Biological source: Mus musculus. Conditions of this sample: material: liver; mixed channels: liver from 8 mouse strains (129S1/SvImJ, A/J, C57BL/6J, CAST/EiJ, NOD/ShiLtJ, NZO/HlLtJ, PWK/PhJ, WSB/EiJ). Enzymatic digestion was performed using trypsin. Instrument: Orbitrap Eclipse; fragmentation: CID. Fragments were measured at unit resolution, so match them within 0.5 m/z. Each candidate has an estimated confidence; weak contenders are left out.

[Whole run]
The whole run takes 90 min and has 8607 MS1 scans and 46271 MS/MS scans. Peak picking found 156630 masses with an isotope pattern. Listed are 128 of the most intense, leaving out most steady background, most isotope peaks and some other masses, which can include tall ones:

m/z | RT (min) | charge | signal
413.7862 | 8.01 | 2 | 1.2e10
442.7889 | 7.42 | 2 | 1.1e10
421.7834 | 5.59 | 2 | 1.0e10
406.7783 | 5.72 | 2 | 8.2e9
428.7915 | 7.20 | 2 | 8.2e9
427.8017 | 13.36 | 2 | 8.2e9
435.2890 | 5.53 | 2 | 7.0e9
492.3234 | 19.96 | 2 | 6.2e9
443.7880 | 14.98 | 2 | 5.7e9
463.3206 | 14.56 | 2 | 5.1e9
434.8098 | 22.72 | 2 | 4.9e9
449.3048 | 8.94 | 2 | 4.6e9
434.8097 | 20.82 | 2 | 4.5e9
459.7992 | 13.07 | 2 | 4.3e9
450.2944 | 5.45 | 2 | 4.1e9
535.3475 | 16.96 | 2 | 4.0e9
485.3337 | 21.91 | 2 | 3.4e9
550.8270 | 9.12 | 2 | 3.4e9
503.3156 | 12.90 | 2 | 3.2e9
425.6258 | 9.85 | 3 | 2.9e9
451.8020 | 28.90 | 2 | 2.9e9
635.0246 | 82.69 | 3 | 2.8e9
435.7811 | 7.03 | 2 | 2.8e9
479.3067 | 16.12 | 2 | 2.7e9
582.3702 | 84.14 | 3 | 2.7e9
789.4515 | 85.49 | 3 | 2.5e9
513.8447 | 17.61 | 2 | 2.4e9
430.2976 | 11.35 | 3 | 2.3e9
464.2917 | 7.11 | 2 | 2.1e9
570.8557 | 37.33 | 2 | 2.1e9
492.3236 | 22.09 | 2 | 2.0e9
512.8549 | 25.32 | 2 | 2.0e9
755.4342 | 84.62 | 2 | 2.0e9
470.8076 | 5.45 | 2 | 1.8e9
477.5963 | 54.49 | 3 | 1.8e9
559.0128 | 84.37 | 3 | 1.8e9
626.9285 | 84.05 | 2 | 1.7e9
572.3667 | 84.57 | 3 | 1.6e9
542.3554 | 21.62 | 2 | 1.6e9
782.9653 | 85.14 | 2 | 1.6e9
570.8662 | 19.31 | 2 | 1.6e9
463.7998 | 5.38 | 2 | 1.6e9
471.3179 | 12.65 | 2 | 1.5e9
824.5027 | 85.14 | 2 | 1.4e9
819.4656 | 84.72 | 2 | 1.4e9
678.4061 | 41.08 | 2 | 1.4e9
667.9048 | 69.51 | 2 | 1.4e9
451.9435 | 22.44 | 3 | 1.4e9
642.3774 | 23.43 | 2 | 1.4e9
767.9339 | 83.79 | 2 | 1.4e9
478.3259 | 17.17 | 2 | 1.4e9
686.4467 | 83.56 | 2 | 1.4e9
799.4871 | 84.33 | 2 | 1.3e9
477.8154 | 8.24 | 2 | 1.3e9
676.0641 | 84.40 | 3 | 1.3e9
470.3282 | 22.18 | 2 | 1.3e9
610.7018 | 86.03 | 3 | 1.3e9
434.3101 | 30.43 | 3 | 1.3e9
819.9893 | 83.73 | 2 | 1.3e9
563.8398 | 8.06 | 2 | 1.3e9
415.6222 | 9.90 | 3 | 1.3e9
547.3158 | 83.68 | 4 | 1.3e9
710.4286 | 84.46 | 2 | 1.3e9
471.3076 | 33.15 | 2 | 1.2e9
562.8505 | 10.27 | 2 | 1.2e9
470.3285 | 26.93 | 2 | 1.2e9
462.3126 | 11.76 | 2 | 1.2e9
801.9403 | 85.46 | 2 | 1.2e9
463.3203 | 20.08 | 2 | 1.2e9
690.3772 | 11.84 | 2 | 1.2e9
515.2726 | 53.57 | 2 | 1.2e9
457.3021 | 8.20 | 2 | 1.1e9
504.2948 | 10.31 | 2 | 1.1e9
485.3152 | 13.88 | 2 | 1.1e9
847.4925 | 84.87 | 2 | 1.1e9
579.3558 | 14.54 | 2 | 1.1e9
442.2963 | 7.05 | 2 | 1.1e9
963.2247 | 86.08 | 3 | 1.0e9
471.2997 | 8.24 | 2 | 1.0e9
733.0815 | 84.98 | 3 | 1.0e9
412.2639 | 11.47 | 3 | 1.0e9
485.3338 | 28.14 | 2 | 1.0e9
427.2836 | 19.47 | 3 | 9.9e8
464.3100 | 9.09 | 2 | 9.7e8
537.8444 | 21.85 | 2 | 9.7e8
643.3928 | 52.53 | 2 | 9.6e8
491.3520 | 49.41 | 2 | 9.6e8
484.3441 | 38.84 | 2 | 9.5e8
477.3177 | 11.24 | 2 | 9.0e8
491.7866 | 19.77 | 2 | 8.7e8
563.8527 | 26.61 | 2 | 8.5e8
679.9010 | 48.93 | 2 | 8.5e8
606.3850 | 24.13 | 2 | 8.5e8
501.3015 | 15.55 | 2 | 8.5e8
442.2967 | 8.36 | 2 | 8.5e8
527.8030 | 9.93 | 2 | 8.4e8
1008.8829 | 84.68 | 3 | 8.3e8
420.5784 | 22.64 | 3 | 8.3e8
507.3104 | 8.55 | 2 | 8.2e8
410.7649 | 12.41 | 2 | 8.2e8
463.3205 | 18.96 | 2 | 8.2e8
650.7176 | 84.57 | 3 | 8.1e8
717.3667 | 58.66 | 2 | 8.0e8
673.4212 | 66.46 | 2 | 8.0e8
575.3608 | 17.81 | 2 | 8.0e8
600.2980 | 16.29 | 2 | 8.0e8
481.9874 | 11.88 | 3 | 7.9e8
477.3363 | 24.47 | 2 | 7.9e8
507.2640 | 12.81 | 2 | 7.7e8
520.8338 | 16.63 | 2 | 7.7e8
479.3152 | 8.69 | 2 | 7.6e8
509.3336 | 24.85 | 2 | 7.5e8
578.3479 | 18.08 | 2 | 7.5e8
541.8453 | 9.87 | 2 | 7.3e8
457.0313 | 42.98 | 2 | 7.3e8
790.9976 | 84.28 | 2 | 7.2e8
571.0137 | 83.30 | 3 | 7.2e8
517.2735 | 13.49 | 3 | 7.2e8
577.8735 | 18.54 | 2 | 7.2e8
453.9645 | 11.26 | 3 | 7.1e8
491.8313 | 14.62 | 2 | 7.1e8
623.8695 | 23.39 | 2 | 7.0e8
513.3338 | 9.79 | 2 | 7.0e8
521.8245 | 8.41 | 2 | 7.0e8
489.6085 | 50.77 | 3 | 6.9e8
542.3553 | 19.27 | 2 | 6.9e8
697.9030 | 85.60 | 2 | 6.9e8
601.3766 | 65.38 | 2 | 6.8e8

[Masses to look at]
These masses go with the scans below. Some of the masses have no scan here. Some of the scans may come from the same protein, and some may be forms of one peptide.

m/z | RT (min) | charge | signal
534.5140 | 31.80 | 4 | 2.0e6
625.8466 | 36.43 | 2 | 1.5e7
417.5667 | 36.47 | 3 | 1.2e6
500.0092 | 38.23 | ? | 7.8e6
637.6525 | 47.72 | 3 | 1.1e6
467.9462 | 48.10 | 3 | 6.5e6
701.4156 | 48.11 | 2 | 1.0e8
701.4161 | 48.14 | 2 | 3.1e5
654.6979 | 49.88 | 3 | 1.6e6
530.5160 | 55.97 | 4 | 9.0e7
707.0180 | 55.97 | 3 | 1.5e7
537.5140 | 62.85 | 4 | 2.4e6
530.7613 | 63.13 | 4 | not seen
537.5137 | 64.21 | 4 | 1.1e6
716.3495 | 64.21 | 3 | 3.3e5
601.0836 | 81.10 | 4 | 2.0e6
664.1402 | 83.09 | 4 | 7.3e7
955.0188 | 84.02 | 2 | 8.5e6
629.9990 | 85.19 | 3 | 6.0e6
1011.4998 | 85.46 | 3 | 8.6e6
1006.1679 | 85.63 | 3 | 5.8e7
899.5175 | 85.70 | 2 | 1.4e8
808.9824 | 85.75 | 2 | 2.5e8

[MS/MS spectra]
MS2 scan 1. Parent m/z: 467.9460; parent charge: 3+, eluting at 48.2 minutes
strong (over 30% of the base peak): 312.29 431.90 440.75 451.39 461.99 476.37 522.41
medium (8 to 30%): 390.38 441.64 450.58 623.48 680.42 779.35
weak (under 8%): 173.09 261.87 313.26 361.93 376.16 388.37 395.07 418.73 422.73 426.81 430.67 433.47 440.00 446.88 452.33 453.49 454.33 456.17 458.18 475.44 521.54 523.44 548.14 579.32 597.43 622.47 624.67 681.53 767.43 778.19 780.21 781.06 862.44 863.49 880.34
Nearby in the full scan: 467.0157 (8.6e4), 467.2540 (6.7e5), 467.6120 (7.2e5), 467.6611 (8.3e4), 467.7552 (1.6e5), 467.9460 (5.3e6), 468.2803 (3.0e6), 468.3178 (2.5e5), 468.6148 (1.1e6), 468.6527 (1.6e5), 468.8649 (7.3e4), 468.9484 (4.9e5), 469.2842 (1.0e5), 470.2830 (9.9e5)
Proposed sequence: [TMTpro]-YPDVTAK[TMTpro]
Certainty: 95%
Source protein: Cytochrome P450 2C29 (Cyp2c29, Q64458) (or a close relative)
Peak labels:
| m/z | ion |
|---|---|
| 451.39 | y1 +K[TMTpro] |
| 522.41 | y2 +A |
| 261.87 | y2^2+ |
| 623.48 | y3 +T |
| 312.29 | y3^2+ |
| 361.93 | y4^2+ +V |
| 680.42 | b3 +[TMTpro]-YPD |
| 779.35 | b4 +V |
| 390.38 | b4^2+ |
| 440.75 | b5^2+ +T |
| 476.37 | b6^2+ +A |
| 862.44 | b5-18 |
| 431.90 | b5-18^2+ |
| 461.99 | precursor-18^3+ |
| 452.33 | y1 M+1 |
| 523.44 | y2 M+1 |
| 624.67 | y3 M+1 |
| 681.53 | b3 M+1 |
| 780.21 | b4 M+1 |
| 863.49 | b5-18 M+1 |

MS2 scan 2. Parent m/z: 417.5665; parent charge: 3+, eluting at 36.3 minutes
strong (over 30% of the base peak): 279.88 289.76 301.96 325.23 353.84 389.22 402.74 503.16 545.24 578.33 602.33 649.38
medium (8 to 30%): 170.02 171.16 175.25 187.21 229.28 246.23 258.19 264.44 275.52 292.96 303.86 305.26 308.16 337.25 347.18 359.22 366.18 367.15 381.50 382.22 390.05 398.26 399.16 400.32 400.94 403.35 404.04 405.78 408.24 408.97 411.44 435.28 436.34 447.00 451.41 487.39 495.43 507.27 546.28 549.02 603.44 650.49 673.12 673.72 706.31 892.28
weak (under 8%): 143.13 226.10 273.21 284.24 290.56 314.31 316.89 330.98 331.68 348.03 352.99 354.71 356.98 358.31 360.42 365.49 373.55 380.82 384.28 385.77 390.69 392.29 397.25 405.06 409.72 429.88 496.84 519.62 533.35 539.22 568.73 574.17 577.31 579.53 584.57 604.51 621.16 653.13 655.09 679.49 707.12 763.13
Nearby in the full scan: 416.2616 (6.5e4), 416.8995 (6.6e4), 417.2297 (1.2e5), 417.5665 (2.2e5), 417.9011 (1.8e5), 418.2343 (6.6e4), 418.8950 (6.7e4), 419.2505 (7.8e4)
Proposed sequence: [TMTpro]-IC[Carbamidomethyl]AGEGLAR
Certainty: 98%
Source protein: Cytochrome P450 2C29 (Cyp2c29, Q64458) (or a close relative)
Peak labels:
| m/z | ion |
|---|---|
| 175.25 | y1 +R |
| 246.23 | y2 +A |
| 359.22 | y3 +L |
| 545.24 | y5 +EG |
| 273.21 | y5^2+ |
| 602.33 | y6 +G |
| 301.96 | y6^2+ |
| 337.25 | y7^2+ +A |
| 578.33 | b2 +[TMTpro]-IC[Carbamidomethyl] |
| 289.76 | b2^2+ |
| 649.38 | b3 +A |
| 325.23 | b3^2+ |
| 706.31 | b4 +G |
| 353.84 | b4^2+ |
| 447.00 | b6^2+ +EG |
| 503.16 | b7^2+ +L |
| 360.42 | y3 M+1 |
| 546.28 | y5 M+1 |
| 579.53 | b2 M+1 |
| 603.44 | y6 M+1 |
| 650.49 | b3 M+1 |
| 707.12 | b4 M+1 |

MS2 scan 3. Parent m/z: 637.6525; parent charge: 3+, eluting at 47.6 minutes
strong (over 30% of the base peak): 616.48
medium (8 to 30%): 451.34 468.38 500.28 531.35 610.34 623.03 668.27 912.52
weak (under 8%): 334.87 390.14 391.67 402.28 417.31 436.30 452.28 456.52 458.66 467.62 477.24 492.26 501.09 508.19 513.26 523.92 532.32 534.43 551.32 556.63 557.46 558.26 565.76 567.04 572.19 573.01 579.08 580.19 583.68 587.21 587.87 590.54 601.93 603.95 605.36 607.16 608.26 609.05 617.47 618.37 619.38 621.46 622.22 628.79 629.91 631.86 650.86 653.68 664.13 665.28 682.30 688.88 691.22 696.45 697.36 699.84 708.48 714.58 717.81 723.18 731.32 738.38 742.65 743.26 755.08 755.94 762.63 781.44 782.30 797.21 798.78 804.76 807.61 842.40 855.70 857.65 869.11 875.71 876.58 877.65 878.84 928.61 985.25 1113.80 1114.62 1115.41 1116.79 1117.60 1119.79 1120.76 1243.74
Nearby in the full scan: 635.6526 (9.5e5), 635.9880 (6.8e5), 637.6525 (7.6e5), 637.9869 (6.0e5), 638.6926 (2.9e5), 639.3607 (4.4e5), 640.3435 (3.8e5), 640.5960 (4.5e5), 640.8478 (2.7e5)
Proposed sequence: [TMTpro]-MPYTDAM[Oxidation]IHEVQR
Certainty: 99%
Source protein: Cytochrome P450 2C29 (Cyp2c29, Q64458) (or a close relative)
Peak labels:
| m/z | ion |
|---|---|
| 402.28 | y3 +VQR |
| 531.35 | y4 +E |
| 668.27 | y5 +H |
| 781.44 | y6 +I |
| 500.28 | y8^2+ +AM[Oxidation] |
| 1114.62 | y9 +D |
| 738.38 | y12^2+ +PYT |
| 436.30 | b1 +[TMTpro]-M |
| 696.45 | b3 +PY |
| 912.52 | b5 +TD |
| 1243.74 | b8 +AM[Oxidation]I |
| 532.32 | y4 M+1 |
| 697.36 | b3 M+1 |
| 782.30 | y6 M+1 |

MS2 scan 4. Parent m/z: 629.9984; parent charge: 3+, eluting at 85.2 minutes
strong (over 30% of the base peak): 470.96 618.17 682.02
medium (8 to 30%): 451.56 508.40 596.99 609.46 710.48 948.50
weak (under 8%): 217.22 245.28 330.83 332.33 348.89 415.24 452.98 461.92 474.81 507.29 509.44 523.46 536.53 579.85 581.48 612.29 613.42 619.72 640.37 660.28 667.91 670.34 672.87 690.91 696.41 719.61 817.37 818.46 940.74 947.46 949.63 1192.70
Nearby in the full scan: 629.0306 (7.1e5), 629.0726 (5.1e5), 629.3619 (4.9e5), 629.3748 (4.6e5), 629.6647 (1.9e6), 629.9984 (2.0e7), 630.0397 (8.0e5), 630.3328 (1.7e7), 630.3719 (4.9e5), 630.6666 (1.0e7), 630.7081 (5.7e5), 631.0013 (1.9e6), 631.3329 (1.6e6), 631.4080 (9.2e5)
Proposed sequence: [TMTpro]-SDYFMPFSTGK[TMTpro]
Certainty: 99%
Source protein: Cytochrome P450 2C29 (Cyp2c29, Q64458) (or a close relative)
Peak labels:
| m/z | ion |
|---|---|
| 451.56 | y1 +K[TMTpro] |
| 508.40 | y2 +G |
| 609.46 | y3 +T |
| 696.41 | y4 +S |
| 940.74 | y6 +PF |
| 470.96 | y6^2+ |
| 536.53 | y7^2+ +M |
| 507.29 | b2 +[TMTpro]-SD |
| 670.34 | b3 +Y |
| 817.37 | b4 +F |
| 948.50 | b5 +M |
| 474.81 | b5^2+ |
| 523.46 | b6^2+ +P |
| 1192.70 | b7 +F |
| 596.99 | b7^2+ |
| 640.37 | b8^2+ +S |
| 690.91 | b9^2+ +T |
| 719.61 | b10^2+ +G |
| 461.92 | y6-18^2+ |
| 682.02 | b9-18^2+ |
| 710.48 | b10-18^2+ |
| 509.44 | y2 M+1 |
| 818.46 | b4 M+1 |
| 949.63 | b5 M+1 |

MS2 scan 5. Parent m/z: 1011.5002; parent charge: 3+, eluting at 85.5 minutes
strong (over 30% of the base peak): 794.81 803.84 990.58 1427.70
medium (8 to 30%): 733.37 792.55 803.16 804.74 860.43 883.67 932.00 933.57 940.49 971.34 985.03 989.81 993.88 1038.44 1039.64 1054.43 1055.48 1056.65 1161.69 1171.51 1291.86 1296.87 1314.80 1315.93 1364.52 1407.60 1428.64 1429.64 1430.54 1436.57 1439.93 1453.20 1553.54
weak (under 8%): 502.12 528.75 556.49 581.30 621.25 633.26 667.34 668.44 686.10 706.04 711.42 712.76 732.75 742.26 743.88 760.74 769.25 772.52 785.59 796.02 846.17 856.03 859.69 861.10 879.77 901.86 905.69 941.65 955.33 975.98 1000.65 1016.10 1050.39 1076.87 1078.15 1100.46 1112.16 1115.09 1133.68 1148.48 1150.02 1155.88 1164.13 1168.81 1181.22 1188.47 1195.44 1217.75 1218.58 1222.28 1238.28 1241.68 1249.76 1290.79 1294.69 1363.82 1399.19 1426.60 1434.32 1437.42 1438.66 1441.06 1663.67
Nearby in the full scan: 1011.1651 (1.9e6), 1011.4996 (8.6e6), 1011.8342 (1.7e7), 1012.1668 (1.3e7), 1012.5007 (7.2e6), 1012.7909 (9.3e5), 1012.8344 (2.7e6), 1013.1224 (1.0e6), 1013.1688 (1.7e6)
Proposed sequence: [TMTpro]-EFPNPEM[Oxidation]FDPGHFLNGNGNFK[TMTpro]
Certainty: 99%
Source protein: Cytochrome P450 2C29 (Cyp2c29, Q64458)
Peak labels:
| m/z | ion |
|---|---|
| 883.67 | y5 |
| 940.49 | y6 +G |
| 1054.43 | y7 +N |
| 1314.80 | y9 +FL |
| 803.84 | y12^2+ +PGH |
| 581.30 | b2 +[TMTpro]-EF |
| 792.55 | b4 +PN |
| 1427.70 | b9 |
| 933.57 | b13^2+ |
| 989.81 | b14^2+ +L |
| 1291.86 | b20^2+ |
| 1296.87 | y9-18 |
| 1294.69 | b8-18 |
| 941.65 | y6 M+1 |
| 1055.48 | y7 M+1 |
| 1315.93 | y9 M+1 |
| 1428.64 | b9 M+1 |

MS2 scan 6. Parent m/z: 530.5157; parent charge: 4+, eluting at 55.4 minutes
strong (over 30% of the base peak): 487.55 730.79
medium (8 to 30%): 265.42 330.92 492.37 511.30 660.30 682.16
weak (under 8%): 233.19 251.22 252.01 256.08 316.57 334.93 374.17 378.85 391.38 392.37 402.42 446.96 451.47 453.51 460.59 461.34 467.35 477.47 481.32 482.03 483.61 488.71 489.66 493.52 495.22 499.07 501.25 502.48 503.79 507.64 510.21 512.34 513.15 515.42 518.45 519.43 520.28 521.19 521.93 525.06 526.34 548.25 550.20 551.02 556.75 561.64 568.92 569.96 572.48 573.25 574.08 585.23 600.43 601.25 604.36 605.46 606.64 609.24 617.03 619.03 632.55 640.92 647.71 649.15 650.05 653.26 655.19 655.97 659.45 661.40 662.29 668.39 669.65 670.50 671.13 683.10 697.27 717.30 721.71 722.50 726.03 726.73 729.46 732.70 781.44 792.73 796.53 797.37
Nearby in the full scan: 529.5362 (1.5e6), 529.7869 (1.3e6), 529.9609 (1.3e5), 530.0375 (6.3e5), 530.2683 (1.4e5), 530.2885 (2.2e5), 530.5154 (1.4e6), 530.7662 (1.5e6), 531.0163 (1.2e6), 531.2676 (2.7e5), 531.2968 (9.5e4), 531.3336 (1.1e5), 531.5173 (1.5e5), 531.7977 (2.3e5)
Proposed sequence: [TMTpro]-SHMPYTDAMIHEVQR
Certainty: 99%
Source protein: Cytochrome P450 2C29 (Cyp2c29, Q64458) (or a close relative)
Peak labels:
| m/z | ion |
|---|---|
| 668.39 | y5 |
| 492.37 | y8^2+ +AMI |
| 682.16 | y11^2+ +YTD |
| 730.79 | y12^2+ +P |
| 487.55 | y12^3+ |
| 392.37 | b1 +[TMTpro]-S |
| 265.42 | b2^2+ +H |
| 660.30 | b3 +M |
| 330.92 | b3^2+ |
| 568.92 | b7^2+ |
| 604.36 | b8^2+ +A |
| 501.25 | a2 |
| 511.30 | b2-18 or b6^2+ |
| 661.40 | b3 M+1 |

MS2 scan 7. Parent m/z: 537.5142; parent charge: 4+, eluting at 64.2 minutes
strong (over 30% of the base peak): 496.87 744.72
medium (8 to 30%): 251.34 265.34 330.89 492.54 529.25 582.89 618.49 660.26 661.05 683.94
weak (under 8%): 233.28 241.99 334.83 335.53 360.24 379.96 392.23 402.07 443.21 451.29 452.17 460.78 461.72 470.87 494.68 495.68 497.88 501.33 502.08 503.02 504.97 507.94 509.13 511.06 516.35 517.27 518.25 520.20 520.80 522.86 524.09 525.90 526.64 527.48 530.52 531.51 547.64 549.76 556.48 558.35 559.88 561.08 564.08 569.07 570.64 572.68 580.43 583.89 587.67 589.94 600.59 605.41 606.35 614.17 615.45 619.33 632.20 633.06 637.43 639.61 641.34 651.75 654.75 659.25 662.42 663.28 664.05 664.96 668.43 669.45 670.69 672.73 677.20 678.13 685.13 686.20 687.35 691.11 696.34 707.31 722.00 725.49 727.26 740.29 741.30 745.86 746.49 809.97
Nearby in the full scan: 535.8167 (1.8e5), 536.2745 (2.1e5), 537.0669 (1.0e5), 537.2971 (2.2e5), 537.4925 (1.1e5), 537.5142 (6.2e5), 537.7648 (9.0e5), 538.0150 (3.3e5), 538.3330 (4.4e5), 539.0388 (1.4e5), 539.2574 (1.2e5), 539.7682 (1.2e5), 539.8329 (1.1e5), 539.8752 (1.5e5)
Relative to scan 6, the neutral mass is about 27.99 Da heavier. Shared peaks include that scan's b1, b2^2+, b3, b3^2+, y5 and y8^2+. Moved by the same mass, divided by the ion's charge: that scan's b8^2+ to 618.49, y12^2+ to 744.72, y12^3+ to 496.87.
Proposed sequence: [TMTpro]-SHMPYT[Formyl]DAMIHEVQR
Certainty: 90%
Source protein: Cytochrome P450 2C29 (Cyp2c29, Q64458) (or a close relative)
Peak labels:
| m/z | ion |
|---|---|
| 668.43 | y5 |
| 492.54 | y8^2+ +AMI |
| 744.72 | y12^2+ |
| 496.87 | y12^3+ |
| 392.23 | b1 +[TMTpro]-S |
| 529.25 | b2 +H |
| 265.34 | b2^2+ |
| 660.26 | b3 +M |
| 330.89 | b3^2+ |
| 618.49 | b8^2+ |
| 683.94 | b9^2+ +M |
| 582.89 | b7^2+ or b12^3+ |

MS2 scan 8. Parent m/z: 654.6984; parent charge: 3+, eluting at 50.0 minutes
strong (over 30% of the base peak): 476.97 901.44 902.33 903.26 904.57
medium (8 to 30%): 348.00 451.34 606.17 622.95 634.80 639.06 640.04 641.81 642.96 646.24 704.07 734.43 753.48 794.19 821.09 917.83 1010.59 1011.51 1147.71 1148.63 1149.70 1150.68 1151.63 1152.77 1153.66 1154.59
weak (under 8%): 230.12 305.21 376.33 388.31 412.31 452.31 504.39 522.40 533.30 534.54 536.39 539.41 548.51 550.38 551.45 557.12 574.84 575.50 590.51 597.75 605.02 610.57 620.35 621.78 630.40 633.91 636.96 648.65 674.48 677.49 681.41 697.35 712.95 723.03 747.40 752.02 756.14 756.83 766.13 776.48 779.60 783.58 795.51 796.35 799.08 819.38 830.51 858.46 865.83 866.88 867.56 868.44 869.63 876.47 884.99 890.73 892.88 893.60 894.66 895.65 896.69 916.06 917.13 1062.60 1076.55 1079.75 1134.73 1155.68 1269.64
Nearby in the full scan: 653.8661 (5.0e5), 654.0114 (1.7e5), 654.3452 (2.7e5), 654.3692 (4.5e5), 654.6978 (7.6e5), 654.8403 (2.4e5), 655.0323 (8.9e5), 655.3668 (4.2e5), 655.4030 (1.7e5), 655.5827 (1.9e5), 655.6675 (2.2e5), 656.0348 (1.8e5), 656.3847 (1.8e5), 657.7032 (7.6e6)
Proposed sequence: [TMTpro]-AYAALTDEESRK[TMTpro]
Certainty: 99%
Source protein: Translocation protein SEC63 homolog (Sec63, Q8VHE0)
Peak labels:
| m/z | ion |
|---|---|
| 451.34 | y1 +K[TMTpro] |
| 348.00 | y3^2+ +SR |
| 476.97 | y5^2+ +EE |
| 641.81 | y8^2+ +LTD |
| 794.19 | y11^2+ +YAA |
| 376.33 | b1 +[TMTpro]-A |
| 539.41 | b2 +Y |
| 681.41 | b4 +AA |
| 895.65 | b6 +LT |
| 1010.59 | b7 +D |
| 634.80 | b9^2+ +EE |
| 1151.63 | y7-17 |
| 776.48 | b5-18 |
| 452.31 | y1 M+1 |
| 896.69 | b6 M+1 |
| 1011.51 | b7 M+1 |

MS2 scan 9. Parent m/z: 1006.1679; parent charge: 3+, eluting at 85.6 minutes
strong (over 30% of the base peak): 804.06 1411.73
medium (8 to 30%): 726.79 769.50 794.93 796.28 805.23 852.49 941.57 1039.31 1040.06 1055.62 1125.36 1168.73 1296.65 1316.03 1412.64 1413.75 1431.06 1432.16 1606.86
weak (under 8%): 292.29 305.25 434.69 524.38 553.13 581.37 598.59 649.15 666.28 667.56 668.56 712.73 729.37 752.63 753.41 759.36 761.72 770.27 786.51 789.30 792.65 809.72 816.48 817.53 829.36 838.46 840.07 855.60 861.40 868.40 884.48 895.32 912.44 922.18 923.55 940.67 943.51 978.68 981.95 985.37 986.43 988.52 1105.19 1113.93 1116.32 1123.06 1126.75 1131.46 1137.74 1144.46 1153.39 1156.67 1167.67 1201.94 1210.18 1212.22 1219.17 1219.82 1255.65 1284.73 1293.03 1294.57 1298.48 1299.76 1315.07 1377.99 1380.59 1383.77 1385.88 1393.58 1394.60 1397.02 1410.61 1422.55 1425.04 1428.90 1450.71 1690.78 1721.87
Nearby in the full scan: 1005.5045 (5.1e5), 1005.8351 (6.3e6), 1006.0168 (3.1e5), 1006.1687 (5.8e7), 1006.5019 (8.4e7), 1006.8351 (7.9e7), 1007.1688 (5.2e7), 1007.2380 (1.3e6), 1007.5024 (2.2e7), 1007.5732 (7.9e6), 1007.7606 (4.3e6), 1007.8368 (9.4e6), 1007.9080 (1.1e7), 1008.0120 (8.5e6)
Against scan 5, this peptide measures about 16.00 Da lighter. Shared peaks include scan 5's b4 and y6. Moved by the same mass: that scan's b9 to 1411.73.
Proposed sequence: [TMTpro]-EFPNPEMFDPGHFLNGNGNFK[TMTpro]
Certainty: 99%
Source protein: Cytochrome P450 2C29 (Cyp2c29, Q64458)
Peak labels:
| m/z | ion |
|---|---|
| 598.59 | y2 +FK[TMTpro] |
| 769.50 | y4 +GN |
| 940.67 | y6 +GN |
| 1167.67 | y8 +LN |
| 726.79 | y10^2+ +HF |
| 792.65 | b4 |
| 1296.65 | b8 |
| 1411.73 | b9 +D |
| 1039.31 | b15^2+ |
| 923.55 | y6-17 |
| 1055.62 | y16-18^2+ |
| 1412.64 | b9 M+1 |

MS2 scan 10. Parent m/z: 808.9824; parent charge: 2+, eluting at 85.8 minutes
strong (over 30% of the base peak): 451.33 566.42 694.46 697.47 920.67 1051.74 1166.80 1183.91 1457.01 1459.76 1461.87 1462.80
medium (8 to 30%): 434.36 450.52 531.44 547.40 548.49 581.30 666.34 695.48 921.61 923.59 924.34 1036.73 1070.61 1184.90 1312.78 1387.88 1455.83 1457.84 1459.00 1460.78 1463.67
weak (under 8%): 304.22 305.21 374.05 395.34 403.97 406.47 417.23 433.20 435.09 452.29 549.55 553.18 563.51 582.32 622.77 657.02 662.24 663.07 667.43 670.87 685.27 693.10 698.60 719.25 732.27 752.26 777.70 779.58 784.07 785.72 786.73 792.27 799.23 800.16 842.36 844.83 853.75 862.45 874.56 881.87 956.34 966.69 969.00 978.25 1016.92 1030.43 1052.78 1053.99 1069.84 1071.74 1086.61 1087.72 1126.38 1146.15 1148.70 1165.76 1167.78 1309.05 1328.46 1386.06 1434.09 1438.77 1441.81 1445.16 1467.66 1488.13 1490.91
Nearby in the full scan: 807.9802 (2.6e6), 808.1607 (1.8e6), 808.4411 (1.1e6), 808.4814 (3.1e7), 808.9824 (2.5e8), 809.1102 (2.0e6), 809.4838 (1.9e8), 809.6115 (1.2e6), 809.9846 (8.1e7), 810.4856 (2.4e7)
Proposed sequence: [TMTpro]-EFLILMDK[TMTpro]
Certainty: 98%
Source protein: Cytochrome P450 2C29 (Cyp2c29, Q64458)
Peak labels:
| m/z | ion |
|---|---|
| 451.33 | y1 +K[TMTpro] |
| 566.42 | y2 +D |
| 697.47 | y3 +M |
| 923.59 | y5 +IL |
| 1036.73 | y6 +L |
| 1183.91 | y7 +F |
| 434.36 | b1 +[TMTpro]-E |
| 581.30 | b2 +F |
| 694.46 | b3 +L |
| 920.67 | b5 +IL |
| 1051.74 | b6 +M |
| 1166.80 | b7 +D |
| 548.49 | y2-18 |
| 1165.76 | y7-18 |
| 1148.70 | b7-18 |
| 779.58 | a4 |
| 800.16 | precursor-18^2+ |
| 452.29 | y1 M+1 |
| 549.55 | y2-18 M+1 |
| 582.32 | b2 M+1 |
| 695.48 | b3 M+1 |
| 698.60 | y3 M+1 |
| 921.61 | b5 M+1 |
| 1052.78 | b6 M+1 |
| 1167.78 | b7 M+1 |
| 1184.90 | y7 M+1 |

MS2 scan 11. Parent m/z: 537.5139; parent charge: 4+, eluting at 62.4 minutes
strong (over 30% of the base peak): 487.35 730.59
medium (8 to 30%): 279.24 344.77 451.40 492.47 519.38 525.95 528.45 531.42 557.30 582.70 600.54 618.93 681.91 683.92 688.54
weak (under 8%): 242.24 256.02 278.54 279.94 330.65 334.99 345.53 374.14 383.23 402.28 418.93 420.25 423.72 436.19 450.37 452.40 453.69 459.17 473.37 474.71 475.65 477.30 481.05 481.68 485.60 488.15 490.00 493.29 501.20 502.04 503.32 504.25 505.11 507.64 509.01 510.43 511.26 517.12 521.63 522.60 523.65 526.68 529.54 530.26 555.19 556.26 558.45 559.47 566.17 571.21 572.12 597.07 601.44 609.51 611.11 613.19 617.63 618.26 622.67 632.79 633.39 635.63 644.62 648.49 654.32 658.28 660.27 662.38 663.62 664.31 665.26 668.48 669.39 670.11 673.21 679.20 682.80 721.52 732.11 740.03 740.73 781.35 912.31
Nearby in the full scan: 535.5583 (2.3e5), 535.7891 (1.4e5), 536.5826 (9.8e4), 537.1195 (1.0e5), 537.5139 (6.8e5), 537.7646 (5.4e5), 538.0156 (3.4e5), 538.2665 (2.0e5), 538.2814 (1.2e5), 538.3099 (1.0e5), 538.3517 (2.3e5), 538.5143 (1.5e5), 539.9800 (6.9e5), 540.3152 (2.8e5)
Same precursor as scan 7, but 2 min earlier. A modification may sit on another residue here, which would move the fragments between the two sites. Shared peaks include that scan's b9^2+, y5 and y8^2+.
Proposed sequence: [TMTpro]-S[Formyl]HMPYTDAMIHEVQR
Certainty: 90%
Source protein: Cytochrome P450 2C29 (Cyp2c29, Q64458) (or a close relative)
Peak labels:
| m/z | ion |
|---|---|
| 402.28 | y3 +VQR |
| 531.42 | y4 +E |
| 668.48 | y5 +H |
| 492.47 | y8^2+ +AMI |
| 600.54 | y10^2+ +TD |
| 681.91 | y11^2+ +Y |
| 730.59 | y12^2+ +P |
| 487.35 | y12^3+ |
| 420.25 | b1 +[TMTpro]-S[Formyl] |
| 557.30 | b2 +H |
| 279.24 | b2^2+ |
| 688.54 | b3 +M |
| 344.77 | b3^2+ |
| 683.92 | b9^2+ |
| 582.70 | b7^2+ or b12^3+ |
| 558.45 | b2 M+1 |
| 669.39 | y5 M+1 |

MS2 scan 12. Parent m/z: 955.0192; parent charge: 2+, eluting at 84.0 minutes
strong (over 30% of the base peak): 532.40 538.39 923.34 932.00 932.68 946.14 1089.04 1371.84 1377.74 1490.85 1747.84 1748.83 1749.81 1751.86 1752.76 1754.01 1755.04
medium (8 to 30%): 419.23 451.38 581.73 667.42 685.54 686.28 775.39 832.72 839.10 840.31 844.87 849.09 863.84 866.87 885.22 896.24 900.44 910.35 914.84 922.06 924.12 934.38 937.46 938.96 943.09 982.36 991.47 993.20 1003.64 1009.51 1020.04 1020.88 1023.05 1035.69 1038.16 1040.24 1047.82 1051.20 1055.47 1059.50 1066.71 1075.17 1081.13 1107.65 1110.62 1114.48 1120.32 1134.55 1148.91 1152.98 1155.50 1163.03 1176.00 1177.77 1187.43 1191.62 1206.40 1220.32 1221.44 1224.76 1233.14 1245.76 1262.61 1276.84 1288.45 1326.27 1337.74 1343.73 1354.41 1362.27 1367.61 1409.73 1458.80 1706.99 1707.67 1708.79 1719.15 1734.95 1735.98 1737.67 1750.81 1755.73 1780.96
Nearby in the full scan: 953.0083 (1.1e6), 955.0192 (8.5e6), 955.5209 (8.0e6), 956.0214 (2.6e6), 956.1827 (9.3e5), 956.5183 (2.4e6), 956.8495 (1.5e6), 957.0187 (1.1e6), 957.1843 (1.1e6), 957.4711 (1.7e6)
Proposed sequence: [TMTpro]-NIS[Formyl]QSFTNFSK[TMTpro]
Certainty: 90%
Source protein: Cytochrome P450 2C29 (Cyp2c29, Q64458)
Peak labels:
| m/z | ion |
|---|---|
| 451.38 | y1 +K[TMTpro] |
| 538.39 | y2 +S |
| 685.54 | y3 +F |
| 900.44 | y5 +TN |
| 1134.55 | y7 +SF |
| 1262.61 | y8 +Q |
| 1377.74 | y9 +S[Formyl] |
| 1490.85 | y10 +I |
| 419.23 | b1 +[TMTpro]-N |
| 532.40 | b2 +I |
| 775.39 | b4 +S[Formyl]Q |
| 1009.51 | b6 +SF |
| 1110.62 | b7 +T |
| 1224.76 | b8 +N |
| 1371.84 | b9 +F |
| 1458.80 | b10 +S |
| 667.42 | y3-18 |
| 946.14 | precursor-18^2+ |

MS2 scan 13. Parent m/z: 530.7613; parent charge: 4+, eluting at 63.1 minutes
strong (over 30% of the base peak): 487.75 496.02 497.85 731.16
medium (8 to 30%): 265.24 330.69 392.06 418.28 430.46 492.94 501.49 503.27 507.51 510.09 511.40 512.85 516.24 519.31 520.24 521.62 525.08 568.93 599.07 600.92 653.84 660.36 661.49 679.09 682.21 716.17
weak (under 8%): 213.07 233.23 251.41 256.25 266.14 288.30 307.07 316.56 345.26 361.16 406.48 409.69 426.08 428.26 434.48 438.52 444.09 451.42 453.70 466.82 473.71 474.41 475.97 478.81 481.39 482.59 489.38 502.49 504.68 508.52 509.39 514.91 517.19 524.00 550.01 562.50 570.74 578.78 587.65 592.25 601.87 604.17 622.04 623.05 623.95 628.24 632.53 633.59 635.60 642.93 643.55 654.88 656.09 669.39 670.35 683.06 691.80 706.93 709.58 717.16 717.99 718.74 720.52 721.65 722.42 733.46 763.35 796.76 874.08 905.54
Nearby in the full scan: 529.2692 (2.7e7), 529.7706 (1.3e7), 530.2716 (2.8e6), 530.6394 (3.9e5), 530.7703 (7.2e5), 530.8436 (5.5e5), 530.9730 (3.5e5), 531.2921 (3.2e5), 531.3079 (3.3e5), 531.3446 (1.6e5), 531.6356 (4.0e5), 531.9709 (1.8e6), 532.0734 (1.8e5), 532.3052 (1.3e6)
Compared with scan 6, the neutral mass is about 0.98 Da heavier. Shared peaks include scan 6's b2^2+, b3, b3^2+, b7^2+, y11^2+, y12^2+ and y12^3+.
Proposed sequence: [TMTpro]-SHMPYTDAMIHEVQ[Deamidated]R
Certainty: 75%
Source protein: Cytochrome P450 2C29 (Cyp2c29, Q64458) (or a close relative), if the peptide is right
Peak labels:
| m/z | ion |
|---|---|
| 669.39 | y5 |
| 492.94 | y8^2+ +AMI |
| 600.92 | y10^2+ +TD |
| 682.21 | y11^2+ +Y |
| 731.16 | y12^2+ +P |
| 487.75 | y12^3+ |
| 265.24 | b2^2+ +[TMTpro]-SH |
| 660.36 | b3 +M |
| 330.69 | b3^2+ |
| 568.93 | b7^2+ |
| 392.06 | b1 or y6^2+ |
| 511.40 | b6^2+ or b2-18 |
| 661.49 | b3 M+1 |

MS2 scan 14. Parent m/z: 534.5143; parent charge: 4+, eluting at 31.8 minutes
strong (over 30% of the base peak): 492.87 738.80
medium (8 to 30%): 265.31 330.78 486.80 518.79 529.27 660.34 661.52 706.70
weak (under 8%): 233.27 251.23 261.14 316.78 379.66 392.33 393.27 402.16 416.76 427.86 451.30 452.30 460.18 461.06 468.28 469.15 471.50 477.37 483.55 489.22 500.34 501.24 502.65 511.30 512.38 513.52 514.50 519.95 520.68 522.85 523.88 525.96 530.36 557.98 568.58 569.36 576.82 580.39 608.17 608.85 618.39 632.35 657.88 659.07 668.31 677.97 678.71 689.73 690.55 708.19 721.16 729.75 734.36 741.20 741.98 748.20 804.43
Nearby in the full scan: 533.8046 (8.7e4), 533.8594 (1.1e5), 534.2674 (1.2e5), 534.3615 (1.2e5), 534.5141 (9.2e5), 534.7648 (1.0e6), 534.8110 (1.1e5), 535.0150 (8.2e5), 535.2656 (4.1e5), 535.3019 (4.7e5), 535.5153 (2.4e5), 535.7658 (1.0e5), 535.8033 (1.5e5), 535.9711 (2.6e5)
Against scan 6, this peptide measures about 15.99 Da heavier. The peaks in common include that scan's b1, b2^2+, b3 and b3^2+. Moved by the same mass, divided by the ion's charge: that scan's y8^2+ to 500.34, y11^2+ to 689.73, y12^2+ to 738.80, y12^3+ to 492.87.
Proposed sequence: [TMTpro]-SHMPYTDAM[Oxidation]IHEVQR
Certainty: 99%
Source protein: Cytochrome P450 2C29 (Cyp2c29, Q64458) (or a close relative)
Peak labels:
| m/z | ion |
|---|---|
| 500.34 | y8^2+ |
| 689.73 | y11^2+ +YTD |
| 738.80 | y12^2+ +P |
| 492.87 | y12^3+ |
| 392.33 | b1 +[TMTpro]-S |
| 529.27 | b2 +H |
| 265.31 | b2^2+ |
| 660.34 | b3 +M |
| 330.78 | b3^2+ |
| 677.97 | b9^2+ |
| 486.80 | y12-18^3+ |
| 501.24 | a2 |
| 530.36 | b2 M+1 |
| 661.52 | b3 M+1 |

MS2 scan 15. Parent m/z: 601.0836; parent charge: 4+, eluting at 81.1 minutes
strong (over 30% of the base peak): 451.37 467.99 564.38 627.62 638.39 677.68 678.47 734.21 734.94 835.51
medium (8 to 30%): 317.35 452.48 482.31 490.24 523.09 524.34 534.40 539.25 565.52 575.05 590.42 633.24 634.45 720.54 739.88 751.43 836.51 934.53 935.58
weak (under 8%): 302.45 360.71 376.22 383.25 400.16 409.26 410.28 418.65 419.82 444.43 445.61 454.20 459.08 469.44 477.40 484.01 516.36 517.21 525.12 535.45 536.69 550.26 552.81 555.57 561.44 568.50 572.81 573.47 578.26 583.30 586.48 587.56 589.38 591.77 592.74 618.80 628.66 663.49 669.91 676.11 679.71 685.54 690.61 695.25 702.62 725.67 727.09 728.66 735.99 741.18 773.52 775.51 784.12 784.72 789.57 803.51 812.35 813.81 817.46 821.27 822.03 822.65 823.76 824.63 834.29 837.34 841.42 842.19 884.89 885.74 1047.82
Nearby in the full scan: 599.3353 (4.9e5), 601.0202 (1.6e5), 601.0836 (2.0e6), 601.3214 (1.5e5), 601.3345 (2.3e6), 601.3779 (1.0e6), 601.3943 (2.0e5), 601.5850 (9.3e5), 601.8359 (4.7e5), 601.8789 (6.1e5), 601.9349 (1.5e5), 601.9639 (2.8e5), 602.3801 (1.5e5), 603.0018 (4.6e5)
Proposed sequence: [TMTpro]-ATGVSDVITWNDIHHK[TMTpro]
Certainty: 99%
Source protein: E3 ubiquitin-protein ligase DTX3L (Dtx3l, Q3UIR3)
Peak labels:
| m/z | ion |
|---|---|
| 451.37 | y1 +K[TMTpro] |
| 627.62 | y7^2+ |
| 677.68 | y8^2+ +T |
| 734.21 | y9^2+ +I |
| 490.24 | y9^3+ |
| 523.09 | y10^3+ +V |
| 590.42 | y12^3+ +SD |
| 376.22 | b1 +[TMTpro]-A |
| 534.40 | b3 +TG |
| 317.35 | b4^2+ +V |
| 720.54 | b5 +S |
| 835.51 | b6 +D |
| 467.99 | b7^2+ +V |
| 524.34 | b8^2+ +I |
| 575.05 | b9^2+ +T |
| 817.46 | b6-18 |
| 934.53 | b7 or y13^2+ |
| 452.48 | y1 M+1 |
| 535.45 | b3 M+1 |
| 836.51 | b6 M+1 |

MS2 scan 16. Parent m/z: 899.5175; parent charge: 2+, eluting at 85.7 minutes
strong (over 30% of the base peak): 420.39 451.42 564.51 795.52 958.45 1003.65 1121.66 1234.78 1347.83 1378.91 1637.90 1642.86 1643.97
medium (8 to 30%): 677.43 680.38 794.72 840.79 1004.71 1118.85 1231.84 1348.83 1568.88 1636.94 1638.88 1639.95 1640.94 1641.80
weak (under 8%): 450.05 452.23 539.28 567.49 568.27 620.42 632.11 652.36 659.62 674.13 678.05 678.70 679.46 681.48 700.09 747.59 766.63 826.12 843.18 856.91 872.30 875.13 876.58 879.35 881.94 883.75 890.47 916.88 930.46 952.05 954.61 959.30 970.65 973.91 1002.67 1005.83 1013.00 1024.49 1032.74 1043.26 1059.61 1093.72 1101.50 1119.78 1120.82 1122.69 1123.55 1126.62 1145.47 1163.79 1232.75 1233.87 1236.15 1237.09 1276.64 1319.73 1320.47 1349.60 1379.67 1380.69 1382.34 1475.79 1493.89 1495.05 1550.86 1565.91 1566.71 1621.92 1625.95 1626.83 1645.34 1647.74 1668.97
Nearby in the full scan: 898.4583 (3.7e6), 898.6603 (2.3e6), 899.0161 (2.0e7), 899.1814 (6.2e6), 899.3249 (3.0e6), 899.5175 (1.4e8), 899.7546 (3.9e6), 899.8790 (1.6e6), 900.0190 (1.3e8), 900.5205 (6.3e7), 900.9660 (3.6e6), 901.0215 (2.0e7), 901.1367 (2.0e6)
Proposed sequence: [TMTpro]-DFIDYYLIK[TMTpro]
Certainty: 99%
Source protein: Cytochrome P450 2C29 (Cyp2c29, Q64458) (or a close relative)
Peak labels:
| m/z | ion |
|---|---|
| 451.42 | y1 +K[TMTpro] |
| 564.51 | y2 +I |
| 677.43 | y3 +L |
| 840.79 | y4 +Y |
| 1003.65 | y5 +Y |
| 1118.85 | y6 +D |
| 1231.84 | y7 +I |
| 1378.91 | y8 +F |
| 420.39 | b1 +[TMTpro]-D |
| 567.49 | b2 +F |
| 680.38 | b3 +I |
| 795.52 | b4 +D |
| 958.45 | b5 +Y |
| 1121.66 | b6 +Y |
| 1234.78 | b7 +L |
| 1347.83 | b8 +I |
| 659.62 | y3-18 |
| 452.23 | y1 M+1 |
| 681.48 | b3 M+1 |
| 959.30 | b5 M+1 |
| 1004.71 | y5 M+1 |
| 1119.78 | y6 M+1 |
| 1122.69 | b6 M+1 |
| 1232.75 | y7 M+1 |
| 1348.83 | b8 M+1 |

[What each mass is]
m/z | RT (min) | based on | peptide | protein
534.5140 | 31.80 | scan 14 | [TMTpro]-SHMPYTDAM[Oxidation]IHEVQR | Cyp2c29 (or a close relative)
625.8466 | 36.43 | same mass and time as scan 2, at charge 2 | [TMTpro]-IC[Carbamidomethyl]AGEGLAR | Cyp2c29 (or a close relative)
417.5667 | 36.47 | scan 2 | [TMTpro]-IC[Carbamidomethyl]AGEGLAR | Cyp2c29 (or a close relative)
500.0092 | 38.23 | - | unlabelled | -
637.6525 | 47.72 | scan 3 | [TMTpro]-MPYTDAM[Oxidation]IHEVQR | Cyp2c29 (or a close relative)
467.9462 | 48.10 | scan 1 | [TMTpro]-YPDVTAK[TMTpro] | Cyp2c29 (or a close relative)
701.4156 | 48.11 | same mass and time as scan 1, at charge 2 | [TMTpro]-YPDVTAK[TMTpro] | Cyp2c29 (or a close relative)
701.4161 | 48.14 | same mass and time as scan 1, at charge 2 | [TMTpro]-YPDVTAK[TMTpro] | Cyp2c29 (or a close relative)
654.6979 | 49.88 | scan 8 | [TMTpro]-AYAALTDEESRK[TMTpro] | Sec63
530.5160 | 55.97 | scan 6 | [TMTpro]-SHMPYTDAMIHEVQR | Cyp2c29 (or a close relative)
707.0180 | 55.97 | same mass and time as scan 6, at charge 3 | [TMTpro]-SHMPYTDAMIHEVQR | Cyp2c29 (or a close relative)
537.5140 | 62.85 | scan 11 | [TMTpro]-S[Formyl]HMPYTDAMIHEVQR | Cyp2c29 (or a close relative)
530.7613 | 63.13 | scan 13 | [TMTpro]-SHMPYTDAMIHEVQ[Deamidated]R (uncertain) | Cyp2c29 (or a close relative), if the peptide is right
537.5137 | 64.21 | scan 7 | [TMTpro]-SHMPYT[Formyl]DAMIHEVQR | Cyp2c29 (or a close relative)
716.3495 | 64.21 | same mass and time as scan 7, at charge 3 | [TMTpro]-SHMPYT[Formyl]DAMIHEVQR | Cyp2c29 (or a close relative)
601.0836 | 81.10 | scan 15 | [TMTpro]-ATGVSDVITWNDIHHK[TMTpro] | Dtx3l
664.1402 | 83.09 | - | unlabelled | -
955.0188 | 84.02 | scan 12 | [TMTpro]-NIS[Formyl]QSFTNFSK[TMTpro] | Cyp2c29
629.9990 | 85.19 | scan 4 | [TMTpro]-SDYFMPFSTGK[TMTpro] | Cyp2c29 (or a close relative)
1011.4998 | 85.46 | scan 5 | [TMTpro]-EFPNPEM[Oxidation]FDPGHFLNGNGNFK[TMTpro] | Cyp2c29
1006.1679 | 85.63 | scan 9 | [TMTpro]-EFPNPEMFDPGHFLNGNGNFK[TMTpro] | Cyp2c29
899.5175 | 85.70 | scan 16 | [TMTpro]-DFIDYYLIK[TMTpro] | Cyp2c29 (or a close relative)
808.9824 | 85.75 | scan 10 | [TMTpro]-EFLILMDK[TMTpro] | Cyp2c29

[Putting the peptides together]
- Scans 1, 2, 3, 4, 5, 6, 7, 9, 10, 11, 12, 14 and 16: 9 peptides of Cytochrome P450 2C29 (Cyp2c29, Q64458). These scans cover residues 49-59, 193-200, 262-270, 316-322, 343-357, 400-420, 422-432 and 434-442 of its 490 residues. 6 of the peptides could also come from a close relative. Scan 13 may belong here too.